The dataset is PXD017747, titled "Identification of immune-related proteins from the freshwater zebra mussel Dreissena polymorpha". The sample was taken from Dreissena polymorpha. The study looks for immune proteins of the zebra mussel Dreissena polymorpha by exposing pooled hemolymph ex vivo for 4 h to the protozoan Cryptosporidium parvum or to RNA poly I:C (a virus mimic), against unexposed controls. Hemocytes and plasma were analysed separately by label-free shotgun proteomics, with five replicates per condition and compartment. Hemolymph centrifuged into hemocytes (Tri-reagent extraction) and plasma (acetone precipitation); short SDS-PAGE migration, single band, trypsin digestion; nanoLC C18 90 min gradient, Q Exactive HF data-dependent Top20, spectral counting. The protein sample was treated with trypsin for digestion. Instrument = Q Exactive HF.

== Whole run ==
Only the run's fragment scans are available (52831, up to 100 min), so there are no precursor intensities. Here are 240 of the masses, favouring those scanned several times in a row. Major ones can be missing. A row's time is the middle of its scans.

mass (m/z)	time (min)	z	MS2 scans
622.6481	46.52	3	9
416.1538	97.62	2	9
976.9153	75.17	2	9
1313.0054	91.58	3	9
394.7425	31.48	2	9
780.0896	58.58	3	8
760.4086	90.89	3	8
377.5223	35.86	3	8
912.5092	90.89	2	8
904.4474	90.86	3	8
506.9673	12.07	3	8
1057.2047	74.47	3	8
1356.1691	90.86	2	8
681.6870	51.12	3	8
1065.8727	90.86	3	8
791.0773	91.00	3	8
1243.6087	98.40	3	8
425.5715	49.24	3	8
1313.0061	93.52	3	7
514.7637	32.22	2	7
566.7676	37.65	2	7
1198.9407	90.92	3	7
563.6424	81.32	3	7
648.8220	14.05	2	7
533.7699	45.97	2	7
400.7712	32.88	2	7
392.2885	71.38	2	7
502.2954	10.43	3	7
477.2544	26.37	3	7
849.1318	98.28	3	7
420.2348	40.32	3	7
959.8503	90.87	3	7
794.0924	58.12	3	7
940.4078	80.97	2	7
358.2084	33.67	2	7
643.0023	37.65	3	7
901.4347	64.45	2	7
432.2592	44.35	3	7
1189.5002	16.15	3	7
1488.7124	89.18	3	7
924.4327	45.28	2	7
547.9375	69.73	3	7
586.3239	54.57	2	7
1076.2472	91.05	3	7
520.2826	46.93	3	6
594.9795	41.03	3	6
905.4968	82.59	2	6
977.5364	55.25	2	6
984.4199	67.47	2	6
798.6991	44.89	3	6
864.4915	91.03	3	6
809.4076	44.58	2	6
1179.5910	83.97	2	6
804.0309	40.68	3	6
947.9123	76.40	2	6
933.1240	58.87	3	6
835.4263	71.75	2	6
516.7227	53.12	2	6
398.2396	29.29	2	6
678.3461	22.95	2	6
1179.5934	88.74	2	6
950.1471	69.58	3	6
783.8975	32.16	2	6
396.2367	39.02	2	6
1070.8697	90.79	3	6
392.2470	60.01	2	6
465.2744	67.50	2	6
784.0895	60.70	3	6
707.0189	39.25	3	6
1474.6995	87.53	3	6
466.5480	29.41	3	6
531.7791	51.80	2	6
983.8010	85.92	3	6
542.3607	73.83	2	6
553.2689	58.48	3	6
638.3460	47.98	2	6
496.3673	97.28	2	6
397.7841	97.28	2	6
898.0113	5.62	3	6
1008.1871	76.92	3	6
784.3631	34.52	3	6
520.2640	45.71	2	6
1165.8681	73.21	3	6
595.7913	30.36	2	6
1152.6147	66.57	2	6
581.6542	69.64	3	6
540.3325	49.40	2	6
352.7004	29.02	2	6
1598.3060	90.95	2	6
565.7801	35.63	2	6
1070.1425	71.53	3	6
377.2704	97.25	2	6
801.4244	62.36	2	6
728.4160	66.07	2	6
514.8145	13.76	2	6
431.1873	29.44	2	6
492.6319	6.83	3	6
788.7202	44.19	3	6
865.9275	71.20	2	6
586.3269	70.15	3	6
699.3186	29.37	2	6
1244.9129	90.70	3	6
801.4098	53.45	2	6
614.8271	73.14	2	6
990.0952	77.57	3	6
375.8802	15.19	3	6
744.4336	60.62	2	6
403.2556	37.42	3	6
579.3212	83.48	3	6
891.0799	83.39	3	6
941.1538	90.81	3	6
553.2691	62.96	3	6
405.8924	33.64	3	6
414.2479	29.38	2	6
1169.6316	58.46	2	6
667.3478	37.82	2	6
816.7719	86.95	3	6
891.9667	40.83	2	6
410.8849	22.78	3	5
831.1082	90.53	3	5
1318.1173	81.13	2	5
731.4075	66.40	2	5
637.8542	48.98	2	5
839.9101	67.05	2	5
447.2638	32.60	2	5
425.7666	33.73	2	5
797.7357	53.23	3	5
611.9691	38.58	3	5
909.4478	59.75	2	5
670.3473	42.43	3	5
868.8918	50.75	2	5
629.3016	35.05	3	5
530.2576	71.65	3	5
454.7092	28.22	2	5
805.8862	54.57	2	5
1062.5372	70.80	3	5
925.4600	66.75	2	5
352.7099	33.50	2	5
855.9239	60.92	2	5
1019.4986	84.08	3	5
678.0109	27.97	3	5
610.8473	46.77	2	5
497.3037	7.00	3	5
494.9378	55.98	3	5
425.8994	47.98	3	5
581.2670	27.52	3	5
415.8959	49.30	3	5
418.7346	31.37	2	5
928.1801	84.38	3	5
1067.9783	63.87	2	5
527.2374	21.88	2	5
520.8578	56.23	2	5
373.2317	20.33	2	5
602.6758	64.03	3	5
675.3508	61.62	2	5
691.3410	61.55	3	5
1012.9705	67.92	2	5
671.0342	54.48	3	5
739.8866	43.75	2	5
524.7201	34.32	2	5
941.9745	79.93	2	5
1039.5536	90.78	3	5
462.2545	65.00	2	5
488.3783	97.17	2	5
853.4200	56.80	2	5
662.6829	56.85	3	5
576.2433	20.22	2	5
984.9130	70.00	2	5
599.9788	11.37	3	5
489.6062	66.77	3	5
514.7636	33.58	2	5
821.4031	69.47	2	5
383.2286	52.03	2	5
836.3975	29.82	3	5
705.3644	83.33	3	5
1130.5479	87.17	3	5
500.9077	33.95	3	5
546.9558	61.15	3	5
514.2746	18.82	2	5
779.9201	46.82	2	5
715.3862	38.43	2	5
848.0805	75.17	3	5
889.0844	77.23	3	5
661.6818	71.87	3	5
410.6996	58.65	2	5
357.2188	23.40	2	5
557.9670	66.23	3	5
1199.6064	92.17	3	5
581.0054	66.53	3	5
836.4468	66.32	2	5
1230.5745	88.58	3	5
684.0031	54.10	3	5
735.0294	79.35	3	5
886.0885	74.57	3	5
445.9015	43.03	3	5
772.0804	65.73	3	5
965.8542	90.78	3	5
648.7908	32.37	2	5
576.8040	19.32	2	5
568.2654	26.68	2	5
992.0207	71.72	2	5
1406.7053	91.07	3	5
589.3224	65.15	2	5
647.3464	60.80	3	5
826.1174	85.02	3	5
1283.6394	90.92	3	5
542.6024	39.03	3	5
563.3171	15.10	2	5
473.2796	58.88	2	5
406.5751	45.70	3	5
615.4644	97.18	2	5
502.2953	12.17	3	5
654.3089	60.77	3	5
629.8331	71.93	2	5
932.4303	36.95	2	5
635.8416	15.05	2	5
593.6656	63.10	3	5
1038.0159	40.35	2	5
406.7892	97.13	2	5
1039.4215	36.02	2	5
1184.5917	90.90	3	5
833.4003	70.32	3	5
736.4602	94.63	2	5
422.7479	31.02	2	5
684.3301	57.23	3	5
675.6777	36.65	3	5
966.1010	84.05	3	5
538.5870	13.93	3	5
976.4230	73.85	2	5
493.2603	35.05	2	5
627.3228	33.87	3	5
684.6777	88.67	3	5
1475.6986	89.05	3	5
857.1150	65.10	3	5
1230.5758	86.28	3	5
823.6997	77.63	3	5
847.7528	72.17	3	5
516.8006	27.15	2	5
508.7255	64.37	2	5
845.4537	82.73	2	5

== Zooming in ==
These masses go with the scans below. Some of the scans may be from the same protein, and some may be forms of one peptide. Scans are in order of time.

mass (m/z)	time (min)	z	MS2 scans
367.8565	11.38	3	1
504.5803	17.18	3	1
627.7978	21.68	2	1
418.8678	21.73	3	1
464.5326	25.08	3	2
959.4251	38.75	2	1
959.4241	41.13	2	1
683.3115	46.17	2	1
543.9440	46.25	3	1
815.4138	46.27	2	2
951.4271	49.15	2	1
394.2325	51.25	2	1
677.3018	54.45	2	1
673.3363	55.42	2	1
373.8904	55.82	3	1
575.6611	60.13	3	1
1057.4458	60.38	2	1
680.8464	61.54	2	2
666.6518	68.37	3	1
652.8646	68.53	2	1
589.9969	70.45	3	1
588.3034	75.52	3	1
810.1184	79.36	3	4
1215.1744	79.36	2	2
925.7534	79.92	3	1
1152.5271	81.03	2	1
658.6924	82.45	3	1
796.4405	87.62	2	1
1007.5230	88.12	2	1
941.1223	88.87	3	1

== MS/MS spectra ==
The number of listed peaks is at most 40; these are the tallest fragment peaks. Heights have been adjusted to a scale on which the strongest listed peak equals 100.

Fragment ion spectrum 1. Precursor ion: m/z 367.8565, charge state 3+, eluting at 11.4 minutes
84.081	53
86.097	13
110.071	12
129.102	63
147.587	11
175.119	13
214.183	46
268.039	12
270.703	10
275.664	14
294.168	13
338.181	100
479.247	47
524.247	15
Best candidate: RHAGGVADYR
Match probability: 99%
Other candidates: none close
Protein: GMP reductase (DPMN_171587, A0A9D4DZE6)
Annotation:
| m/z | ion |
|---|---|
| 110.07 | imm H |
| 147.59 | b2++ |
| 175.12 | y1+ |
| 294.17 | b2+ |
| 338.18 | y2+ |
| 479.25 | b5+ |
| 524.25 | y4+ |

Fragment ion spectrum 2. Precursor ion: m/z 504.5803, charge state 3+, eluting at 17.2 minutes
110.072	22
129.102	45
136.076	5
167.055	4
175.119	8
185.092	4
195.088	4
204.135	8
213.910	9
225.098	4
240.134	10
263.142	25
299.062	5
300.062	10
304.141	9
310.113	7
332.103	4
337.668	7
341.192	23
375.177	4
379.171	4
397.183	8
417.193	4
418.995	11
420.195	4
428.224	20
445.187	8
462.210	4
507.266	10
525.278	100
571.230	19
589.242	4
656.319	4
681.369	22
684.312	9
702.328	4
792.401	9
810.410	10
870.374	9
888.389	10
Best candidate: EKGGC(cam)GLEGVPSHGK
Match probability: 99%
Other candidates: none close
Protein: Uncharacterized protein (DPMN_159604, A0A9D4IQV8)
Annotation:
| m/z | ion |
|---|---|
| 110.07 | imm H |
| 129.10 | y1-H2O+ |
| 185.09 | PS internal |
| 195.09 | HG internal |
| 204.14 | y2+ |
| 225.10 | SH internal |
| 240.13 | b2-H2O+ |
| 263.14 | y5++ |
| 332.10 | GGC(cam)G internal |
| 341.19 | y3+ |
| 379.17 | PSHG internal |
| 428.22 | y4+ |
| 507.27 | y5-H2O+ |
| 525.28 | y5+ |
| 571.23 | b6-H2O+ |
| 589.24 | b6+ |
| 681.37 | y7+ |
| 684.31 | b7-H2O+ |
| 702.33 | b7+ |
| 792.40 | y8-H2O+ |
| 810.41 | y8+ |
| 870.37 | b9-H2O+ |
| 888.39 | b9+ |

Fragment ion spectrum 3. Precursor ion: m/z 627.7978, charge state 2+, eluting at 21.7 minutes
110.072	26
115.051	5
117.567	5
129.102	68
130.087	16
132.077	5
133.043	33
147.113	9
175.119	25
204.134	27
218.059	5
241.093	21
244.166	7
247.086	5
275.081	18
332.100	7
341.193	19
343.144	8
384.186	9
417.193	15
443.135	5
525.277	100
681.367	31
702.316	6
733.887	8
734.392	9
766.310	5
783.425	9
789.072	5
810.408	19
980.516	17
Compared with scan 2, this peptide measures about 257.14 Da lighter. Shared peaks include scan 2's y2+, y3+, y5+, y7+ and y8+. Moved by the same mass: scan 2's b6+ to 332.10 (b4+ here).
Best candidate: GGC(cam)GLEGVPSHGK
Match probability: 99%
Other candidates: none close
Protein: Uncharacterized protein (DPMN_159604, A0A9D4IQV8)
Annotation:
| m/z | ion |
|---|---|
| 110.07 | imm H |
| 115.05 | b2+ |
| 129.10 | y1-H2O+ |
| 130.09 | y1-NH3+ |
| 133.04 | imm C(cam) |
| 147.11 | y1+ |
| 204.13 | y2+ |
| 218.06 | GC(cam) internal |
| 247.09 | a3+ |
| 275.08 | b3+ |
| 332.10 | b4+ |
| 341.19 | y3+ |
| 525.28 | y5+ |
| 681.37 | y7+ |
| 810.41 | y8+ |
| 980.52 | y10+ |

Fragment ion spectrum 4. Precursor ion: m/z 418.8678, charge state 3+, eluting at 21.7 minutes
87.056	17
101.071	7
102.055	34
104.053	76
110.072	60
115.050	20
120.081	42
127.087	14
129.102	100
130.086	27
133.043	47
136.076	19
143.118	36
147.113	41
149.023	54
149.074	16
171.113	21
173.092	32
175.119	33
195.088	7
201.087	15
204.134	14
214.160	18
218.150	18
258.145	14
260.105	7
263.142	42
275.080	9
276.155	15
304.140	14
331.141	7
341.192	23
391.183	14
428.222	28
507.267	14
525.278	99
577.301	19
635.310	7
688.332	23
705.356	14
The same neutral mass as scan 3, at another charge and at about the same time. Shared peaks include that scan's b2+, b3+, y1+, y2+, y3+ and y5+.
Best candidate: GGC(cam)GLEGVPSHGK
Match probability: 99%
Other candidates: none close
Protein: Uncharacterized protein (DPMN_159604, A0A9D4IQV8)
Annotation:
| m/z | ion |
|---|---|
| 87.06 | a2+ |
| 102.06 | imm E |
| 110.07 | imm H |
| 115.05 | b2+ |
| 129.10 | y1-H2O+ |
| 130.09 | y1-NH3+ |
| 133.04 | imm C(cam) |
| 147.11 | y1+ |
| 204.13 | y2+ |
| 263.14 | y5++ |
| 275.08 | b3+ |
| 331.14 | C(cam)GL internal |
| 341.19 | y3+ |
| 428.22 | y4+ |
| 507.27 | y5-H2O+ |
| 525.28 | y5+ |

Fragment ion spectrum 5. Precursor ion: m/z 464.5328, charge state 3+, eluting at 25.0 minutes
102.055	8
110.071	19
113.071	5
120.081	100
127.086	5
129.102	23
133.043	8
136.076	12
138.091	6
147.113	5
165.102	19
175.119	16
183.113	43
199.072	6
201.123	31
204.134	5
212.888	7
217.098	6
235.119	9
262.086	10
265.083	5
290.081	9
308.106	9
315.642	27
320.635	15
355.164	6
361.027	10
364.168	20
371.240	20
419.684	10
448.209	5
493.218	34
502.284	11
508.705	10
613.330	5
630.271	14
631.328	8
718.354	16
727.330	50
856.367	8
Best candidate: EVFC(cam)EPHGC(cam)TR
Match probability: 99%
Other candidates: none close
Protein: Uncharacterized protein (DPMN_159604, A0A9D4IQV8)
Annotation:
| m/z | ion |
|---|---|
| 102.06 | a1+ |
| 110.07 | imm H |
| 120.08 | imm F |
| 133.04 | imm C(cam) |
| 175.12 | y1+ |
| 201.12 | a2+ |
| 235.12 | PH internal |
| 262.09 | C(cam)T internal |
| 290.08 | C(cam)E internal |
| 308.11 | FC(cam) internal |
| 315.64 | y5++ |
| 355.16 | y6-H2O++ |
| 364.17 | y6++ |
| 419.68 | y7-H2O++ |
| 493.22 | y4+ |
| 508.71 | y8++ |
| 630.27 | y5+ |
| 727.33 | y6+ |
| 856.37 | y7+ |

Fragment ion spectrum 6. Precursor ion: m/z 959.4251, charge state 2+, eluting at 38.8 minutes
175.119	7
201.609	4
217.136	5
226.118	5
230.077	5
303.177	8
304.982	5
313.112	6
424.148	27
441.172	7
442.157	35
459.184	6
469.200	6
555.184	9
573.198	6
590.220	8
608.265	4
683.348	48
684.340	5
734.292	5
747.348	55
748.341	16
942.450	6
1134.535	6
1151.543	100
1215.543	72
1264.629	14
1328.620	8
Best candidate: QNDTMLPQQDPM(ox)AEQR
Match probability: 90%
Other candidates: none close
Protein: a variant or close relative of Uncharacterized protein (DPMN_159604, A0A9D4IQV8)
Annotation:
| m/z | ion |
|---|---|
| 175.12 | y1+ |
| 226.12 | PQ internal |
| 230.08 | ND internal |
| 303.18 | y2+ |
| 441.17 | b4-H2O+ |
| 442.16 | b4-NH3+ |
| 459.18 | b4+ |
| 469.20 | PQQD internal |
| 573.20 | b5-NH3+ |
| 590.22 | b5+ |
| 608.27 | y10++ |
| 683.35 | y6-CH4SO+ |
| 747.35 | y6+ |
| 1151.54 | y10-CH4SO+ |
| 1215.54 | y10+ |
| 1264.63 | y11-CH4SO+ |
| 1328.62 | y11+ |

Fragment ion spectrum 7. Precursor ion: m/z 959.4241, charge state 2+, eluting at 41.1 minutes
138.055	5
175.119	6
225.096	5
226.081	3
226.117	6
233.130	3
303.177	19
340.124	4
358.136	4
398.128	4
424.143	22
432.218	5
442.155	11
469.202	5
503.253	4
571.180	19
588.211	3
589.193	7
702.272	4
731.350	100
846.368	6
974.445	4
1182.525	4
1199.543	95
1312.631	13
Best candidate: QNDTM(ox)LPQQDPMAEQR
Match probability: 99%
Other candidates: none close
Protein: a variant or close relative of Uncharacterized protein (DPMN_159604, A0A9D4IQV8)
Annotation:
| m/z | ion |
|---|---|
| 175.12 | y1+ |
| 225.10 | b2-H2O+ |
| 226.08 | b2-NH3+ |
| 226.12 | PQ internal |
| 303.18 | y2+ |
| 340.12 | b3-H2O+ |
| 358.14 | b3+ |
| 432.22 | y3+ |
| 442.16 | b4-NH3+ |
| 469.20 | PQQD internal |
| 503.25 | y4+ |
| 588.21 | b5-H2O+ |
| 589.19 | b5-NH3+ |
| 702.27 | b6-NH3+ |
| 731.35 | y6+ |
| 846.37 | y7+ |
| 974.45 | y8+ |
| 1182.53 | y10-NH3+ |
| 1199.54 | y10+ |
| 1312.63 | y11+ |

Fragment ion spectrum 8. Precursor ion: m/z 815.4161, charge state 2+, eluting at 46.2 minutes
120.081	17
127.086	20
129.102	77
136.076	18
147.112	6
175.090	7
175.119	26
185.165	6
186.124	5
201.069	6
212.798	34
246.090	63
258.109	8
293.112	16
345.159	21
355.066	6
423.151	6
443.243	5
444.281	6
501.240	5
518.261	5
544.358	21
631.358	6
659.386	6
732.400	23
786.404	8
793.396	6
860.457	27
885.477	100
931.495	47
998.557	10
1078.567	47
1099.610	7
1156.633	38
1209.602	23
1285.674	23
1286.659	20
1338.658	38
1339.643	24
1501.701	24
Best candidate: MNVEGTLPEDLKQR
Match probability: 99%
Other candidates: none close
Protein: Uncharacterized protein (DPMN_159604, A0A9D4IQV8)
Annotation:
| m/z | ion |
|---|---|
| 175.12 | y1+ |
| 246.09 | b2+ |
| 345.16 | b3+ |
| 443.24 | y7++ |
| 544.36 | y4+ |
| 659.39 | y5+ |
| 885.48 | y7+ |
| 998.56 | y8+ |
| 1099.61 | y9+ |
| 1156.63 | y10+ |
| 1285.67 | y11+ |

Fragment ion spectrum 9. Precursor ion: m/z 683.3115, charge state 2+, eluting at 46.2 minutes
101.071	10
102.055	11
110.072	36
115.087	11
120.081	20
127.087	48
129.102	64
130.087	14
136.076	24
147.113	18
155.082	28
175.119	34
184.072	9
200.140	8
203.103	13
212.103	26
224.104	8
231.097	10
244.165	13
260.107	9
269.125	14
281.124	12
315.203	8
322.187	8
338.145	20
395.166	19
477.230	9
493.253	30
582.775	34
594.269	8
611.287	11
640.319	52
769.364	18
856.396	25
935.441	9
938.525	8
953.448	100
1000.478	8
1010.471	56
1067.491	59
Best candidate: GSGPGGPSEFGGGFR
Match probability: 99%
Other candidates: none close
Protein: RRM domain-containing protein (DPMN_009222, A0A9D4N0V1)
Annotation:
| m/z | ion |
|---|---|
| 102.06 | imm E |
| 120.08 | imm F |
| 127.09 | GP-CO internal |
| 155.08 | GP internal |
| 175.12 | y1+ |
| 184.07 | b3-H2O+ |
| 212.10 | GPG internal |
| 269.13 | GPGG internal |
| 281.12 | b4-H2O+ |
| 322.19 | y2+ |
| 338.15 | b5-H2O+ |
| 395.17 | b6-H2O+ |
| 477.23 | y9++ |
| 493.25 | y5+ |
| 582.78 | y12++ |
| 611.29 | y13++ |
| 640.32 | y6+ |
| 769.36 | y7+ |
| 856.40 | y8+ |
| 935.44 | y9-H2O+ |
| 953.45 | y9+ |
| 1010.47 | y10+ |
| 1067.49 | y11+ |

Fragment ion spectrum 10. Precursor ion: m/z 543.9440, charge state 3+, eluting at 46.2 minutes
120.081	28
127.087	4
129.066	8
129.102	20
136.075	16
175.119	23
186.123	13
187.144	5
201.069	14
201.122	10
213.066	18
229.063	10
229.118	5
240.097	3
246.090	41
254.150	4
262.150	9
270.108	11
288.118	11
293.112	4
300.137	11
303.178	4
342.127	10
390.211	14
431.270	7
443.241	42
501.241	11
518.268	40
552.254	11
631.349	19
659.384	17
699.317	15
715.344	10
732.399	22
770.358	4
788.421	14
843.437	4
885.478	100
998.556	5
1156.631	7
Same neutral mass as scan 8, in a different charge state and at about the same time. Shared peaks include scan 8's b2+, y1+, y5+, y7+, y7++, y8+ and y10+.
Best candidate: MNVEGTLPEDLKQR
Match probability: 90%
Other candidates: none close
Protein: Uncharacterized protein (DPMN_159604, A0A9D4IQV8)
Annotation:
| m/z | ion |
|---|---|
| 175.12 | y1+ |
| 201.12 | VE-CO internal |
| 229.06 | b2-NH3+ |
| 229.12 | VE internal |
| 246.09 | b2+ |
| 270.11 | EGT-H2O internal |
| 288.12 | EGT internal |
| 303.18 | y2+ |
| 342.13 | PED internal |
| 431.27 | y3+ |
| 443.24 | y7++ |
| 659.38 | y5+ |
| 788.42 | y6+ |
| 885.48 | y7+ |
| 998.56 | y8+ |
| 1156.63 | y10+ |

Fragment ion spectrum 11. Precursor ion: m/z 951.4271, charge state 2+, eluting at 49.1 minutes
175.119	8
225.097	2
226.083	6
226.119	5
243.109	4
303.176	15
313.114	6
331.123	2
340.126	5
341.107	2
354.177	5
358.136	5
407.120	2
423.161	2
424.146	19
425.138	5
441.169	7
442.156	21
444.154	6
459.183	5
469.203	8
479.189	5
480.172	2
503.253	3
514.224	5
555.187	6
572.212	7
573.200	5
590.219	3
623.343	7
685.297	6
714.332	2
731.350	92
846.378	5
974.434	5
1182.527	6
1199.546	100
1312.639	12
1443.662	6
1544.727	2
Compared with scan 7, the neutral mass is about 15.99 Da lighter. Shared peaks include that scan's y1+, y2+, y4+, y6+, y7+, y8+, y10+ and y11+.
Best candidate: QNDTMLPQQDPMAEQR
Match probability: 99%
Other candidates: none close
Protein: a variant or close relative of Uncharacterized protein (DPMN_159604, A0A9D4IQV8)
Annotation:
| m/z | ion |
|---|---|
| 175.12 | y1+ |
| 225.10 | b2-H2O+ |
| 226.08 | b2-NH3+ |
| 226.12 | PQ internal |
| 243.11 | b2+ |
| 303.18 | y2+ |
| 313.11 | NDT-H2O internal |
| 331.12 | NDT internal |
| 340.13 | b3-H2O+ |
| 341.11 | b3-NH3+ |
| 354.18 | PQQ internal |
| 358.14 | b3+ |
| 441.17 | b4-H2O+ |
| 442.16 | b4-NH3+ |
| 459.18 | b4+ |
| 469.20 | PQQD internal |
| 503.25 | y4+ |
| 572.21 | b5-H2O+ |
| 573.20 | b5-NH3+ |
| 590.22 | b5+ |
| 685.30 | b6-H2O+ |
| 714.33 | y6-NH3+ |
| 731.35 | y6+ |
| 846.38 | y7+ |
| 974.43 | y8+ |
| 1182.53 | y10-NH3+ |
| 1199.55 | y10+ |
| 1312.64 | y11+ |
| 1443.66 | y12+ |
| 1544.73 | y13+ |

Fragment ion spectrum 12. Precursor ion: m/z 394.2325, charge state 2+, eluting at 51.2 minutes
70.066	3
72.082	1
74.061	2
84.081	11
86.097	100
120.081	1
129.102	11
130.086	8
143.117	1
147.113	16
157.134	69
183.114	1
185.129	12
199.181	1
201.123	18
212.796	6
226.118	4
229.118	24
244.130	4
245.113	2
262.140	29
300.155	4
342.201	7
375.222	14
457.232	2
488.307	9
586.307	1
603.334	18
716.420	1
Best candidate: ALDLLDK
Match probability: 99%
Other candidates: none close
Protein: Mitogen-activated protein kinase (DPMN_007746, A0A9D4MWR7)
Annotation:
| m/z | ion |
|---|---|
| 84.08 | imm K-NH3 |
| 86.10 | imm L/I |
| 129.10 | y1-H2O+ |
| 130.09 | y1-NH3+ |
| 147.11 | y1+ |
| 157.13 | a2+ |
| 185.13 | b2+ |
| 201.12 | LD-CO internal |
| 229.12 | LD internal |
| 244.13 | y2-H2O+ |
| 245.11 | y2-NH3+ |
| 262.14 | y2+ |
| 300.16 | b3+ |
| 342.20 | LDL internal |
| 375.22 | y3+ |
| 457.23 | DLLD internal |
| 488.31 | y4+ |
| 586.31 | y5-NH3+ |
| 603.33 | y5+ |
| 716.42 | y6+ |

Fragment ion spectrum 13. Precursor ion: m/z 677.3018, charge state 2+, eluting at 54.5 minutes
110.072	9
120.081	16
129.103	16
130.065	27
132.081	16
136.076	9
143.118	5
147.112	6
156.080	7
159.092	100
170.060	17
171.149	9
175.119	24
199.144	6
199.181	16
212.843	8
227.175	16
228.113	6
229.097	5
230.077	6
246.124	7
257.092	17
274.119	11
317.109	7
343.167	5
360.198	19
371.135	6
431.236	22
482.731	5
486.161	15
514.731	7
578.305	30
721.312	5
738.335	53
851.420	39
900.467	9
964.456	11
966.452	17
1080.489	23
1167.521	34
Best candidate: WSNDLC(cam)FAGQR
Match probability: 99%
Other candidates: none close
Protein: Uncharacterized protein (DPMN_159604, A0A9D4IQV8)
Annotation:
| m/z | ion |
|---|---|
| 120.08 | imm F |
| 159.09 | imm W |
| 175.12 | y1+ |
| 230.08 | ND internal |
| 246.12 | a2+ |
| 274.12 | b2+ |
| 317.11 | SND internal |
| 360.20 | y3+ |
| 371.14 | b3-NH3+ |
| 431.24 | y4+ |
| 486.16 | b4-NH3+ |
| 578.31 | y5+ |
| 721.31 | y6-NH3+ |
| 738.34 | y6+ |
| 851.42 | y7+ |
| 966.45 | y8+ |
| 1080.49 | y9+ |
| 1167.52 | y10+ |

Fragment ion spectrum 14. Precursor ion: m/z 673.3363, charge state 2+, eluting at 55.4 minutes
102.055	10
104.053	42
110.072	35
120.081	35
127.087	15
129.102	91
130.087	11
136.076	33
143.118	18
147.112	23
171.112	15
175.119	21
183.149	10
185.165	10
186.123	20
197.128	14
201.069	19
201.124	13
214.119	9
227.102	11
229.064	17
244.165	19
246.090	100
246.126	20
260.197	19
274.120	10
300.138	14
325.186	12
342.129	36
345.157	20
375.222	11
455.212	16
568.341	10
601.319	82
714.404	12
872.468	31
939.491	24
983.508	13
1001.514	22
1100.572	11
Compared with scan 10, the neutral mass is about 284.15 Da lighter. Recurring here: that scan's b2+. Shifted by that mass: scan 10's y3+ to 147.11 (y1+ here), y5+ to 375.22 (y3+ here), y7+ to 601.32 (y5+ here), y8+ to 714.40 (y6+ here), y10+ to 872.47 (y8+ here).
Best candidate: MNVEGTLPEDLK
Match probability: 99%
Other candidates: none close
Protein: Uncharacterized protein (DPMN_159604, A0A9D4IQV8)
Annotation:
| m/z | ion |
|---|---|
| 102.06 | imm E |
| 104.05 | imm M |
| 129.10 | y1-H2O+ |
| 130.09 | y1-NH3+ |
| 147.11 | y1+ |
| 186.12 | NV-CO internal |
| 214.12 | NV internal |
| 227.10 | PE internal |
| 229.06 | b2-NH3+ |
| 246.09 | b2+ |
| 260.20 | y2+ |
| 342.13 | PED internal |
| 345.16 | b3+ |
| 375.22 | y3+ |
| 455.21 | LPED internal |
| 601.32 | y5+ |
| 714.40 | y6+ |
| 872.47 | y8+ |
| 983.51 | y9-H2O+ |
| 1001.51 | y9+ |
| 1100.57 | y10+ |

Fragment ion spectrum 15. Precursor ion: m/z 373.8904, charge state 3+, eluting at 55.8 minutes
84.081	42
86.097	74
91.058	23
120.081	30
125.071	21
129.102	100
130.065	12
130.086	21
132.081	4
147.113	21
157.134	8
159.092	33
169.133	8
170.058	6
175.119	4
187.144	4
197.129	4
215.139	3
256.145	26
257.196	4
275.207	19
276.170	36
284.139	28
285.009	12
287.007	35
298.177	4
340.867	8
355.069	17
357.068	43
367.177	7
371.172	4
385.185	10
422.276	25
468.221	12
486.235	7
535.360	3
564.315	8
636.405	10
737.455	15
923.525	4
Best candidate: VPWTTIFKK
Match probability: 99%
Other candidates: none close
Protein: Mitogen-activated protein kinase (DPMN_007746, A0A9D4MWR7)
Annotation:
| m/z | ion |
|---|---|
| 84.08 | imm K-NH3 |
| 86.10 | imm L/I |
| 120.08 | imm F |
| 129.10 | y1-H2O+ |
| 130.09 | y1-NH3+ |
| 147.11 | y1+ |
| 159.09 | imm W |
| 169.13 | a2+ |
| 197.13 | b2+ |
| 257.20 | y2-H2O+ |
| 275.21 | y2+ |
| 340.87 | y8+++ |
| 367.18 | PWT-H2O internal |
| 385.19 | PWT internal |
| 422.28 | y3+ |
| 486.24 | PWTT internal |
| 535.36 | y4+ |
| 636.41 | y5+ |
| 737.46 | y6+ |
| 923.53 | y7+ |

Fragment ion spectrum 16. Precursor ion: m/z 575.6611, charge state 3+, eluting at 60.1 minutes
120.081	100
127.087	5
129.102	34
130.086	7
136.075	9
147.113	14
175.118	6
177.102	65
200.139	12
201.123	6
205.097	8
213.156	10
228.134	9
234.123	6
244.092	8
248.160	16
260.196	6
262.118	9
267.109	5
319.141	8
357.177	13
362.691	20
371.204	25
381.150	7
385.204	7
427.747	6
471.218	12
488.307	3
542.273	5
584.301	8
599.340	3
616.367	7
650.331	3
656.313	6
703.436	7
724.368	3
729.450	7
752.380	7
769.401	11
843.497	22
Best candidate: FKHENIINIQDIIK
Match probability: 99%
Other candidates: none close
Protein: Mitogen-activated protein kinase (DPMN_007746, A0A9D4MWR7)
Annotation:
| m/z | ion |
|---|---|
| 120.08 | imm F |
| 129.10 | y1-H2O+ |
| 130.09 | y1-NH3+ |
| 147.11 | y1+ |
| 260.20 | y2+ |
| 357.18 | ENI internal |
| 381.15 | HEN internal |
| 385.20 | b6++ |
| 471.22 | NIQD internal |
| 488.31 | y4+ |
| 542.27 | b4+ |
| 599.34 | y5-NH3+ |
| 616.37 | y5+ |
| 656.31 | b5+ |
| 729.45 | y6+ |
| 752.38 | b6-NH3+ |
| 769.40 | b6+ |
| 843.50 | y7+ |

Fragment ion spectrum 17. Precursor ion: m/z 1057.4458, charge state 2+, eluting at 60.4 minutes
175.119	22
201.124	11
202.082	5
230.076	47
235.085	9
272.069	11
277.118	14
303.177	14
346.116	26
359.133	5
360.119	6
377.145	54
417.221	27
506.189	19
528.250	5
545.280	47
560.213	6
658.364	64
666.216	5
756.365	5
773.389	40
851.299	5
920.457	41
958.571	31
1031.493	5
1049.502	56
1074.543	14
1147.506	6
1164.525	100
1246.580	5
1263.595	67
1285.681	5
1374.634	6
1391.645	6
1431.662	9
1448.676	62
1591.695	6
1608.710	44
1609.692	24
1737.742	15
Best candidate: NDFEC(cam)GQVDEFDIQNQR
Match probability: 99%
Other candidates: none close
Protein: a variant or close relative of Uncharacterized protein (DPMN_159604, A0A9D4IQV8)
Annotation:
| m/z | ion |
|---|---|
| 175.12 | y1+ |
| 202.08 | a2+ |
| 230.08 | b2+ |
| 277.12 | FE internal |
| 303.18 | y2+ |
| 346.12 | C(cam)GQ internal |
| 359.13 | b3-H2O+ |
| 360.12 | b3-NH3+ |
| 377.15 | b3+ |
| 417.22 | y3+ |
| 506.19 | b4+ |
| 528.25 | y4-NH3+ |
| 545.28 | y4+ |
| 658.36 | y5+ |
| 666.22 | b5+ |
| 756.37 | y6-NH3+ |
| 773.39 | y6+ |
| 851.30 | b7+ |
| 920.46 | y7+ |
| 1031.49 | y8-H2O+ |
| 1049.50 | y8+ |
| 1147.51 | y9-NH3+ |
| 1164.53 | y9+ |
| 1246.58 | y10-NH3+ |
| 1263.60 | y10+ |
| 1374.63 | y11-NH3+ |
| 1391.65 | y11+ |
| 1431.66 | y12-NH3+ |
| 1448.68 | y12+ |
| 1591.70 | y13-NH3+ |
| 1608.71 | y13+ |
| 1737.74 | y14+ |

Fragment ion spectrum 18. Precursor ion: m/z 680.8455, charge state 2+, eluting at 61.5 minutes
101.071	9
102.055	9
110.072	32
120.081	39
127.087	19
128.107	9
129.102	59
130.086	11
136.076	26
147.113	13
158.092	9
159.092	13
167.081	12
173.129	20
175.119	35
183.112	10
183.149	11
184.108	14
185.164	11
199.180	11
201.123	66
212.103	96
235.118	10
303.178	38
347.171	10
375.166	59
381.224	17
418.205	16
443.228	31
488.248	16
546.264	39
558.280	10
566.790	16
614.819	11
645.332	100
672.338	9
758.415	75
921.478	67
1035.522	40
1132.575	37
Best candidate: DLPNYIVQDAGR
Match probability: 99%
Other candidates: none close
Protein: peptidyl-tRNA hydrolase (DPMN_021126, A0A9D4SBK1)
Annotation:
| m/z | ion |
|---|---|
| 101.07 | imm Q |
| 136.08 | imm Y |
| 158.09 | y1-NH3+ |
| 175.12 | y1+ |
| 184.11 | PN-CO internal |
| 201.12 | a2+ |
| 212.10 | PN internal |
| 303.18 | y3+ |
| 375.17 | PNY internal |
| 418.21 | y4+ |
| 488.25 | LPNY internal |
| 546.26 | y5+ |
| 558.28 | y10-NH3++ |
| 566.79 | y10++ |
| 614.82 | y11-NH3++ |
| 645.33 | y6+ |
| 672.34 | precursor-NH3++ |
| 758.42 | y7+ |
| 921.48 | y8+ |
| 1035.52 | y9+ |
| 1132.58 | y10+ |

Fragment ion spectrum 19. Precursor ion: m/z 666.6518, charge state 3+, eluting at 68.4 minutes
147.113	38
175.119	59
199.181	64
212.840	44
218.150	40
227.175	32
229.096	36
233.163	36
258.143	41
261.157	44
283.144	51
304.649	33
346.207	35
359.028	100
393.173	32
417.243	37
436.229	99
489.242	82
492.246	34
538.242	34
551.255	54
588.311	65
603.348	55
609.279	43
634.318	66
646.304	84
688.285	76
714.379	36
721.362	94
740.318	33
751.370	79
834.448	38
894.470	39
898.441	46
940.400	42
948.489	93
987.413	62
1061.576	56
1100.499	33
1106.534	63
Best candidate: GFHSC(cam)VPMALFYVNNNK
Match probability: 99%
Other candidates: none close
Protein: Uncharacterized protein (DPMN_159604, A0A9D4IQV8)
Annotation:
| m/z | ion |
|---|---|
| 147.11 | y1+ |
| 261.16 | y2+ |
| 393.17 | b7++ |
| 489.24 | y4+ |
| 588.31 | y5+ |
| 688.29 | b6+ |
| 751.37 | y6+ |
| 898.44 | y7+ |
| 987.41 | b9+ |
| 1100.50 | b10+ |

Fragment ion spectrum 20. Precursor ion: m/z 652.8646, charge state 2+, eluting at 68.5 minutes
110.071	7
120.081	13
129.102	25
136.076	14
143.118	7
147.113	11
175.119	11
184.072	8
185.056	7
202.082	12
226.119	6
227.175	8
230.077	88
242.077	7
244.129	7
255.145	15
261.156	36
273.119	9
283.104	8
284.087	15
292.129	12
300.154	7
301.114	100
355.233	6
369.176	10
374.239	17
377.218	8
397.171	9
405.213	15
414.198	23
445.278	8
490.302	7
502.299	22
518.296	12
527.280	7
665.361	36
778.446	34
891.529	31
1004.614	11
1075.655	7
Best candidate: NDALLLYGAINK
Match probability: 99%
Other candidates: none close
Protein: Uncharacterized protein (DPMN_159604, A0A9D4IQV8)
Annotation:
| m/z | ion |
|---|---|
| 129.10 | y1-H2O+ |
| 136.08 | imm Y |
| 147.11 | y1+ |
| 202.08 | a2+ |
| 227.18 | LL internal |
| 230.08 | b2+ |
| 244.13 | y2-NH3+ |
| 261.16 | y2+ |
| 273.12 | a3+ |
| 283.10 | b3-H2O+ |
| 284.09 | b3-NH3+ |
| 292.13 | YGA internal |
| 300.15 | DAL internal |
| 301.11 | b3+ |
| 374.24 | y3+ |
| 397.17 | b4-NH3+ |
| 405.21 | LYGA internal |
| 414.20 | b4+ |
| 445.28 | y4+ |
| 502.30 | y5+ |
| 527.28 | b5+ |
| 665.36 | y6+ |
| 778.45 | y7+ |
| 891.53 | y8+ |
| 1004.61 | y9+ |
| 1075.66 | y10+ |

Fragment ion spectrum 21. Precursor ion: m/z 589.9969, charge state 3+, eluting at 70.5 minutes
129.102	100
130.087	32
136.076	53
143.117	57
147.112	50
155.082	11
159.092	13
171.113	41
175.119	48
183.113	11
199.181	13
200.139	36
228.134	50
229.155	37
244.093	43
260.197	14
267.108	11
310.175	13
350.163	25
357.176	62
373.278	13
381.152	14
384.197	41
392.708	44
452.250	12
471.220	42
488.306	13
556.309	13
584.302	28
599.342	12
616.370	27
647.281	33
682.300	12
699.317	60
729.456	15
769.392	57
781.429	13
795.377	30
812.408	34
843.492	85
Relative to scan 16, this peptide measures about 43.01 Da heavier. The peaks in common include scan 16's y1+, y2+, y4+, y5+, y6+ and y7+. Moved by the same mass: scan 16's b5+ to 699.32, b6+ to 812.41.
Best candidate: FK(carb)HENIINIQDIIK
Match probability: 85%
Other candidates: none close
Protein: Mitogen-activated protein kinase (DPMN_007746, A0A9D4MWR7)
Annotation:
| m/z | ion |
|---|---|
| 129.10 | y1-H2O+ |
| 130.09 | y1-NH3+ |
| 147.11 | y1+ |
| 260.20 | y2+ |
| 350.16 | b5++ |
| 357.18 | ENI internal |
| 373.28 | y3+ |
| 381.15 | HEN internal |
| 471.22 | NIQD internal |
| 488.31 | y4+ |
| 599.34 | y5-NH3+ |
| 616.37 | y5+ |
| 682.30 | b5-NH3+ |
| 699.32 | b5+ |
| 729.46 | y6+ |
| 795.38 | b6-NH3+ |
| 812.41 | b6+ |
| 843.49 | y7+ |

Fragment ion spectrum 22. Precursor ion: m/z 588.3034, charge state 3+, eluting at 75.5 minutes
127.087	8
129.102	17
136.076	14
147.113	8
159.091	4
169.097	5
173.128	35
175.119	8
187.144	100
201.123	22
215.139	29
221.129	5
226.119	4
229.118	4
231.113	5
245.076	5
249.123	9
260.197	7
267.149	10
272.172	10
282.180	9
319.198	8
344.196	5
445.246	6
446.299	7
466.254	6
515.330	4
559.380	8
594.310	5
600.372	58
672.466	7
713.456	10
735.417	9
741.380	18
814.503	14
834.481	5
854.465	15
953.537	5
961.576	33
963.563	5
Best candidate: SLFFADEVIFQGHPR
Match probability: 99%
Other candidates: none close
Protein: Glutamate--cysteine ligase (DPMN_087164, A0A9D4KRR3)
Annotation:
| m/z | ion |
|---|---|
| 173.13 | a2+ |
| 175.12 | y1+ |
| 201.12 | b2+ |
| 272.17 | y2+ |
| 466.25 | y4+ |
| 594.31 | y5+ |
| 741.38 | y6+ |
| 854.47 | y7+ |
| 953.54 | y8+ |

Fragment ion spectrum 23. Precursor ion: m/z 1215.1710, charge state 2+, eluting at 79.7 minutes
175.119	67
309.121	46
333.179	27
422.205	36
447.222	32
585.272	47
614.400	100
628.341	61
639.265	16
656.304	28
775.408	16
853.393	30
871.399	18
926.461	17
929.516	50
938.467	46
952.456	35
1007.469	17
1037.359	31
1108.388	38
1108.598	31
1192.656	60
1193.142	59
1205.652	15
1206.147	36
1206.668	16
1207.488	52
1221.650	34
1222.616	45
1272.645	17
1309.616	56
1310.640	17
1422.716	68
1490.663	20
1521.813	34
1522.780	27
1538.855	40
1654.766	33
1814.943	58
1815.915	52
Best candidate: TVQIEYRGPVEVTVQDILGGVR at M+1
Match probability: 60%
Other candidates: none close
Protein: GMP reductase (DPMN_171587, A0A9D4DZE6), if the peptide is right
Annotation:
| m/z | ion |
|---|---|
| 175.12 | y1+ |
| 614.40 | y6+ |
| 929.52 | y17++ |
| 1205.65 | precursor-H2O++ |
| 1206.15 | precursor-NH3++ |
| 1272.65 | b11+ |
| 1521.81 | y15-NH3+ |
| 1538.86 | y15+ |
| 1814.94 | b16+ |

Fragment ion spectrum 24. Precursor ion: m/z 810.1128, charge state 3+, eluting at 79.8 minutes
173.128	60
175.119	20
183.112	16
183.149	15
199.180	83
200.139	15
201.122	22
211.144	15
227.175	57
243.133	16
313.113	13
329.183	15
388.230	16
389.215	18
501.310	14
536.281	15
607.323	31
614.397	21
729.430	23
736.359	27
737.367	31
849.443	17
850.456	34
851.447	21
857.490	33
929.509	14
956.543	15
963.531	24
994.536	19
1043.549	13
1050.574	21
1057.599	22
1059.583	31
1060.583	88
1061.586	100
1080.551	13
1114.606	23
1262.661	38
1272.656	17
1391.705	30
Best candidate: TVQIEYRGPVEVTVQDILGGVR
Match probability: 99%
Other candidates: none close
Protein: GMP reductase (DPMN_171587, A0A9D4DZE6)
Annotation:
| m/z | ion |
|---|---|
| 173.13 | a2+ |
| 175.12 | y1+ |
| 183.11 | b2-H2O+ |
| 201.12 | b2+ |
| 329.18 | b3+ |
| 388.23 | y4+ |
| 501.31 | y5+ |
| 614.40 | y6+ |
| 729.43 | y7+ |
| 850.46 | b15++ |
| 857.49 | y8+ |
| 929.51 | y17++ |
| 956.54 | y9+ |
| 1050.57 | y19++ |
| 1057.60 | y10+ |
| 1114.61 | y20++ |
| 1272.66 | b11+ |

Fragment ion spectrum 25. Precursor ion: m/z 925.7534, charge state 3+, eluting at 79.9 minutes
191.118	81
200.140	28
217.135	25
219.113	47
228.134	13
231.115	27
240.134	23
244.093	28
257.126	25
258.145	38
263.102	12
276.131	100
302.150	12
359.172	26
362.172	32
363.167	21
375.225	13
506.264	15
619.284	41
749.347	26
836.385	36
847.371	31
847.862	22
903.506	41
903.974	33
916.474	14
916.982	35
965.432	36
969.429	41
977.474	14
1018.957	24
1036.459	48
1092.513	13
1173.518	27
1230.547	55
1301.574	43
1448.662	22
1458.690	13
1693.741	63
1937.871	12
Best candidate: AFGAGADFVMLGGMFAGHAESGGEMVEK at M+2
Match probability: 99%
Other candidates: none close
Protein: GMP reductase (DPMN_171587, A0A9D4DZE6)
Annotation:
| m/z | ion |
|---|---|
| 191.12 | a2+ |
| 219.11 | b2+ |
| 228.13 | LGG internal |
| 231.12 | VM internal |
| 244.09 | GAD internal |
| 257.13 | GAGA internal |
| 258.15 | y2-H2O+ |
| 263.10 | DF internal |
| 276.13 | b3+ |
| 359.17 | MLGG internal |
| 362.17 | DFV internal |
| 375.23 | y3+ |
| 506.26 | y4+ |
| 749.35 | y7+ |
| 836.39 | b9+ |
| 847.37 | y17++ |
| 965.43 | y9+ |
| 969.43 | b20++ |
| 1018.96 | y20++ |
| 1036.46 | y10+ |
| 1092.51 | y21++ |
| 1173.52 | y11+ |
| 1230.55 | y12+ |
| 1301.57 | y13+ |
| 1448.66 | y14+ |
| 1693.74 | y17+ |
| 1937.87 | b20+ |

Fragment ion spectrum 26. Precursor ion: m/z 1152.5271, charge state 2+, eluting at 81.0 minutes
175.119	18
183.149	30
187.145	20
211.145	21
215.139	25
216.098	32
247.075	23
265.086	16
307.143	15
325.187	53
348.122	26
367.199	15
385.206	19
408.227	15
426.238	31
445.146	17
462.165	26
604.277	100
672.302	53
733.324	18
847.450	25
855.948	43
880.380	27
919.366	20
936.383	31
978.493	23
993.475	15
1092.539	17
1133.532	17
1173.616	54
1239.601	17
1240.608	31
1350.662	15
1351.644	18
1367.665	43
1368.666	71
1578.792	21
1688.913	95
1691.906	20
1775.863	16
Best candidate: GTNSLGDFEVQYIFEPEAC(cam)K
Match probability: 90%
Other candidates: none close
Protein: Uncharacterized protein (DPMN_159604, A0A9D4IQV8)
Annotation:
| m/z | ion |
|---|---|
| 307.14 | y2+ |
| 604.28 | y5+ |
| 733.32 | y6+ |
| 880.38 | y7+ |
| 993.48 | y8+ |
Probably mixed in: KLVYDEVMNFQPINTMDMD [z=2] - y2+ 265.09, y8+ 936.38, b8+ 978.49, b9+ 1092.54, b10+ 1239.60, b11+ 1367.67

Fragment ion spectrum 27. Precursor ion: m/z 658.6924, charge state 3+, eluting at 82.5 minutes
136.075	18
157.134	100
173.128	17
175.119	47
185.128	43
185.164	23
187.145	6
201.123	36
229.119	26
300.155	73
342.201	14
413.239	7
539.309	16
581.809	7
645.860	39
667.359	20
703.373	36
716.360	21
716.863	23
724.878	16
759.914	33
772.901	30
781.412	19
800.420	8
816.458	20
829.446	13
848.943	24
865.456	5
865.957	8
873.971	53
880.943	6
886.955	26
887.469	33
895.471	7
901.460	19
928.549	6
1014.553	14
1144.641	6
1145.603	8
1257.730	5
Best candidate: ALDLLDK(carb)MLTFNPQRR
Match probability: 35%
Other candidates: none close
Protein: Mitogen-activated protein kinase (DPMN_007746, A0A9D4MWR7), if the peptide is right
Annotation:
| m/z | ion |
|---|---|
| 157.13 | a2+ |
| 175.12 | y1+ |
| 185.13 | b2+ |
| 201.12 | LD-CO internal |
| 229.12 | LD internal |
| 300.16 | b3+ |
| 342.20 | LDL internal |
| 413.24 | b4+ |
| 539.31 | y4-NH3+ |
| 581.81 | y9++ |
| 667.36 | y10++ |
| 716.36 | y11-NH3++ |
| 716.86 | y11-NH3++ iso1 |
| 724.88 | y11++ |
| 772.90 | y12-NH3++ |
| 781.41 | y12++ |
| 800.42 | y6-NH3+ |
| 829.45 | y13-NH3++ |
| 886.96 | y14-NH3++ |
| 895.47 | y14++ |
| 901.46 | y7-NH3+ |
| 1014.55 | y8-NH3+ |

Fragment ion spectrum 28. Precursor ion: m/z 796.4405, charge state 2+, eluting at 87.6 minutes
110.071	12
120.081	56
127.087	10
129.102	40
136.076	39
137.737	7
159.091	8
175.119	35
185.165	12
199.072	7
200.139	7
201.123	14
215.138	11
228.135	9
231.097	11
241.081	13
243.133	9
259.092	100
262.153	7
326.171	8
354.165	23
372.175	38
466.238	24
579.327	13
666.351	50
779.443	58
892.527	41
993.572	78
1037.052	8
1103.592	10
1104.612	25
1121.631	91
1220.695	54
Best candidate: EEIVQTLLSLGFSR
Match probability: 99%
Other candidates: none close
Protein: peptidyl-tRNA hydrolase (DPMN_021126, A0A9D4SBK1)
Annotation:
| m/z | ion |
|---|---|
| 120.08 | imm F |
| 175.12 | y1+ |
| 200.14 | VQ-CO internal |
| 201.12 | LS internal |
| 215.14 | TL internal |
| 228.14 | VQ internal |
| 231.10 | a2+ |
| 241.08 | b2-H2O+ |
| 243.13 | EI internal |
| 259.09 | b2+ |
| 262.15 | y2+ |
| 354.17 | b3-H2O+ |
| 372.18 | b3+ |
| 466.24 | y4+ |
| 579.33 | y5+ |
| 666.35 | y6+ |
| 779.44 | y7+ |
| 892.53 | y8+ |
| 993.57 | y9+ |
| 1104.61 | y10-NH3+ |
| 1121.63 | y10+ |
| 1220.70 | y11+ |

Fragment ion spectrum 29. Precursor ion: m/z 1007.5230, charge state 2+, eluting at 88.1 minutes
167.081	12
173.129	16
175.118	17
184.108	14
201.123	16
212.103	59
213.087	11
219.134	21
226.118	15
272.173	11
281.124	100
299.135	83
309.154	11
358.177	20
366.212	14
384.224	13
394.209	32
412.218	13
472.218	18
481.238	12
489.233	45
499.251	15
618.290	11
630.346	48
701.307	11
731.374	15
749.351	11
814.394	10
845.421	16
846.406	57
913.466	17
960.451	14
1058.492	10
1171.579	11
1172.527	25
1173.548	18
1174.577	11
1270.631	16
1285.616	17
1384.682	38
Best candidate: NPPYPYLDPDIVPNSISI
Match probability: 90%
Other candidates: none close
Protein: Uncharacterized protein (DPMN_159604, A0A9D4IQV8)
Annotation:
| m/z | ion |
|---|---|
| 184.11 | a2+ |
| 201.12 | y2-H2O+ |
| 212.10 | b2+ |
| 219.13 | y2+ |
| 281.12 | PNS-H2O internal |
| 299.14 | PNS internal |
| 309.15 | b3+ |
| 358.18 | PPY internal |
| 412.22 | PNSI internal |
| 472.22 | b4+ |
| 489.23 | PYLD internal |
| 499.25 | PNSIS internal |
| 618.29 | PPYPY internal |
| 630.35 | y6+ |
| 731.37 | PPYPYL internal |
| 749.35 | PYPYLD internal |
| 845.42 | b7+ |
| 960.45 | b8+ |
| 1172.53 | b10+ |
| 1285.62 | b11+ |
| 1384.68 | b12+ |

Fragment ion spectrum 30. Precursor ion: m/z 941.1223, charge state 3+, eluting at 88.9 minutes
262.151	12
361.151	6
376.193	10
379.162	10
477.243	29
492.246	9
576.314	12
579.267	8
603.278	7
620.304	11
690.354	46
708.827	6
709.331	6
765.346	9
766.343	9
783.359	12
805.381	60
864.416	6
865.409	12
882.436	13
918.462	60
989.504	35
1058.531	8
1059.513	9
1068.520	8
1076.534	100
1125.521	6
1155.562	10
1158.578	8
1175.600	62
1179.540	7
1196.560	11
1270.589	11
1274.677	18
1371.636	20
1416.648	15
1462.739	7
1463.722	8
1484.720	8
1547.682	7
Best candidate: YTNLQYVGEGAYGMVVSALDNVTNSR
Match probability: 99%
Other candidates: none close
Protein: Mitogen-activated protein kinase (DPMN_007746, A0A9D4MWR7)
Annotation:
| m/z | ion |
|---|---|
| 262.15 | y2+ |
| 361.15 | b3-H2O+ |
| 376.19 | y3+ |
| 379.16 | b3+ |
| 477.24 | y4+ |
| 492.25 | b4+ |
| 576.31 | y5+ |
| 603.28 | b5-NH3+ |
| 620.30 | b5+ |
| 690.35 | y6+ |
| 766.34 | b6-NH3+ |
| 805.38 | y7+ |
| 865.41 | b7-NH3+ |
| 882.44 | b7+ |
| 918.46 | y8+ |
| 989.50 | y9+ |
| 1058.53 | y10-H2O+ |
| 1059.51 | y10-NH3+ |
| 1076.53 | y10+ |
| 1125.52 | b10+ |
| 1158.58 | y11-NH3+ |
| 1175.60 | y11+ |
| 1179.54 | b11-NH3+ |
| 1196.56 | b11+ |
| 1274.68 | y12+ |
| 1416.65 | b13+ |
| 1462.74 | y14+ |
| 1547.68 | b14+ |
Probably mixed in: IGVELTDSNYVLLC(cam)MR [z=2] - y9+ 1155.56, y10+ 1270.59, y11+ 1371.64, y12+ 1484.72

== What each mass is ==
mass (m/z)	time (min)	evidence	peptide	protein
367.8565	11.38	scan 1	RHAGGVADYR	GMP reductase (A0A9D4DZE6)
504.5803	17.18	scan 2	EKGGC(cam)GLEGVPSHGK	Uncharacterized protein (A0A9D4IQV8)
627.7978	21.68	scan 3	GGC(cam)GLEGVPSHGK	Uncharacterized protein (A0A9D4IQV8)
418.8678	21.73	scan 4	GGC(cam)GLEGVPSHGK	Uncharacterized protein (A0A9D4IQV8)
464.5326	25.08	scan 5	EVFC(cam)EPHGC(cam)TR	Uncharacterized protein (A0A9D4IQV8)
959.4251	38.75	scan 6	QNDTMLPQQDPM(ox)AEQR	a variant or close relative of Uncharacterized protein (A0A9D4IQV8)
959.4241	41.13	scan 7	QNDTM(ox)LPQQDPMAEQR	a variant or close relative of Uncharacterized protein (A0A9D4IQV8)
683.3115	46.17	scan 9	GSGPGGPSEFGGGFR	RRM domain-containing protein (A0A9D4N0V1)
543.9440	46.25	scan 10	MNVEGTLPEDLKQR	Uncharacterized protein (A0A9D4IQV8)
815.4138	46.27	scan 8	MNVEGTLPEDLKQR	Uncharacterized protein (A0A9D4IQV8)
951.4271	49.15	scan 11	QNDTMLPQQDPMAEQR	a variant or close relative of Uncharacterized protein (A0A9D4IQV8)
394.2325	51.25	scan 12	ALDLLDK	Mitogen-activated protein kinase (A0A9D4MWR7)
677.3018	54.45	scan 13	WSNDLC(cam)FAGQR	Uncharacterized protein (A0A9D4IQV8)
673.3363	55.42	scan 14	MNVEGTLPEDLK	Uncharacterized protein (A0A9D4IQV8)
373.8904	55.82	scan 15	VPWTTIFKK	Mitogen-activated protein kinase (A0A9D4MWR7)
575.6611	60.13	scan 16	FKHENIINIQDIIK	Mitogen-activated protein kinase (A0A9D4MWR7)
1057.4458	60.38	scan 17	NDFEC(cam)GQVDEFDIQNQR	a variant or close relative of Uncharacterized protein (A0A9D4IQV8)
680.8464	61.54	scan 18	DLPNYIVQDAGR	peptidyl-tRNA hydrolase (A0A9D4SBK1)
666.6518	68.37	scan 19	GFHSC(cam)VPMALFYVNNNK	Uncharacterized protein (A0A9D4IQV8)
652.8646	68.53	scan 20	NDALLLYGAINK	Uncharacterized protein (A0A9D4IQV8)
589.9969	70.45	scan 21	FK(carb)HENIINIQDIIK	Mitogen-activated protein kinase (A0A9D4MWR7)
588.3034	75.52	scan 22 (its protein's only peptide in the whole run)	SLFFADEVIFQGHPR	Glutamate--cysteine ligase (A0A9D4KRR3) (rests on one peptide)
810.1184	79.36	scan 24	TVQIEYRGPVEVTVQDILGGVR	GMP reductase (A0A9D4DZE6)
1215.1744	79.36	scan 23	TVQIEYRGPVEVTVQDILGGVR at M+1 (uncertain)	GMP reductase (A0A9D4DZE6), if the peptide is right
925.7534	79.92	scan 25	AFGAGADFVMLGGMFAGHAESGGEMVEK at M+2	GMP reductase (A0A9D4DZE6)
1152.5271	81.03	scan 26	GTNSLGDFEVQYIFEPEAC(cam)K	Uncharacterized protein (A0A9D4IQV8)
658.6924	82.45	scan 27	ALDLLDK(carb)MLTFNPQRR (only a guess)	Mitogen-activated protein kinase (A0A9D4MWR7), if the peptide is right
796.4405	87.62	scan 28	EEIVQTLLSLGFSR	peptidyl-tRNA hydrolase (A0A9D4SBK1)
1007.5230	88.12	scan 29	NPPYPYLDPDIVPNSISI	Uncharacterized protein (A0A9D4IQV8)
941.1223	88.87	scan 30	YTNLQYVGEGAYGMVVSALDNVTNSR	Mitogen-activated protein kinase (A0A9D4MWR7)

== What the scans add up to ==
- Scans 1, 24 and 25: 3 peptides of GMP reductase (DPMN_171587, A0A9D4DZE6). These scans cover residues 231-258, 277-286 and 292-313 of its 351 residues. Scan 23 may belong here too.
- Scans 2, 3, 4, 5, 6, 7, 8, 10, 11, 13, 14, 17, 19, 20, 26 and 29: 12 peptides of Uncharacterized protein (DPMN_159604, A0A9D4IQV8) or of its close relatives.
- Scans 12, 15, 16, 21 and 30: 4 peptides of Mitogen-activated protein kinase (DPMN_007746, A0A9D4MWR7). These scans cover residues 24-49, 77-90, 272-280 and 338-344 of its 416 residues. Scan 27 may belong here too.
- Scans 18 and 28: 2 peptides of peptidyl-tRNA hydrolase (DPMN_021126, A0A9D4SBK1). These scans cover residues 82-95 and 228-239 of its 271 residues.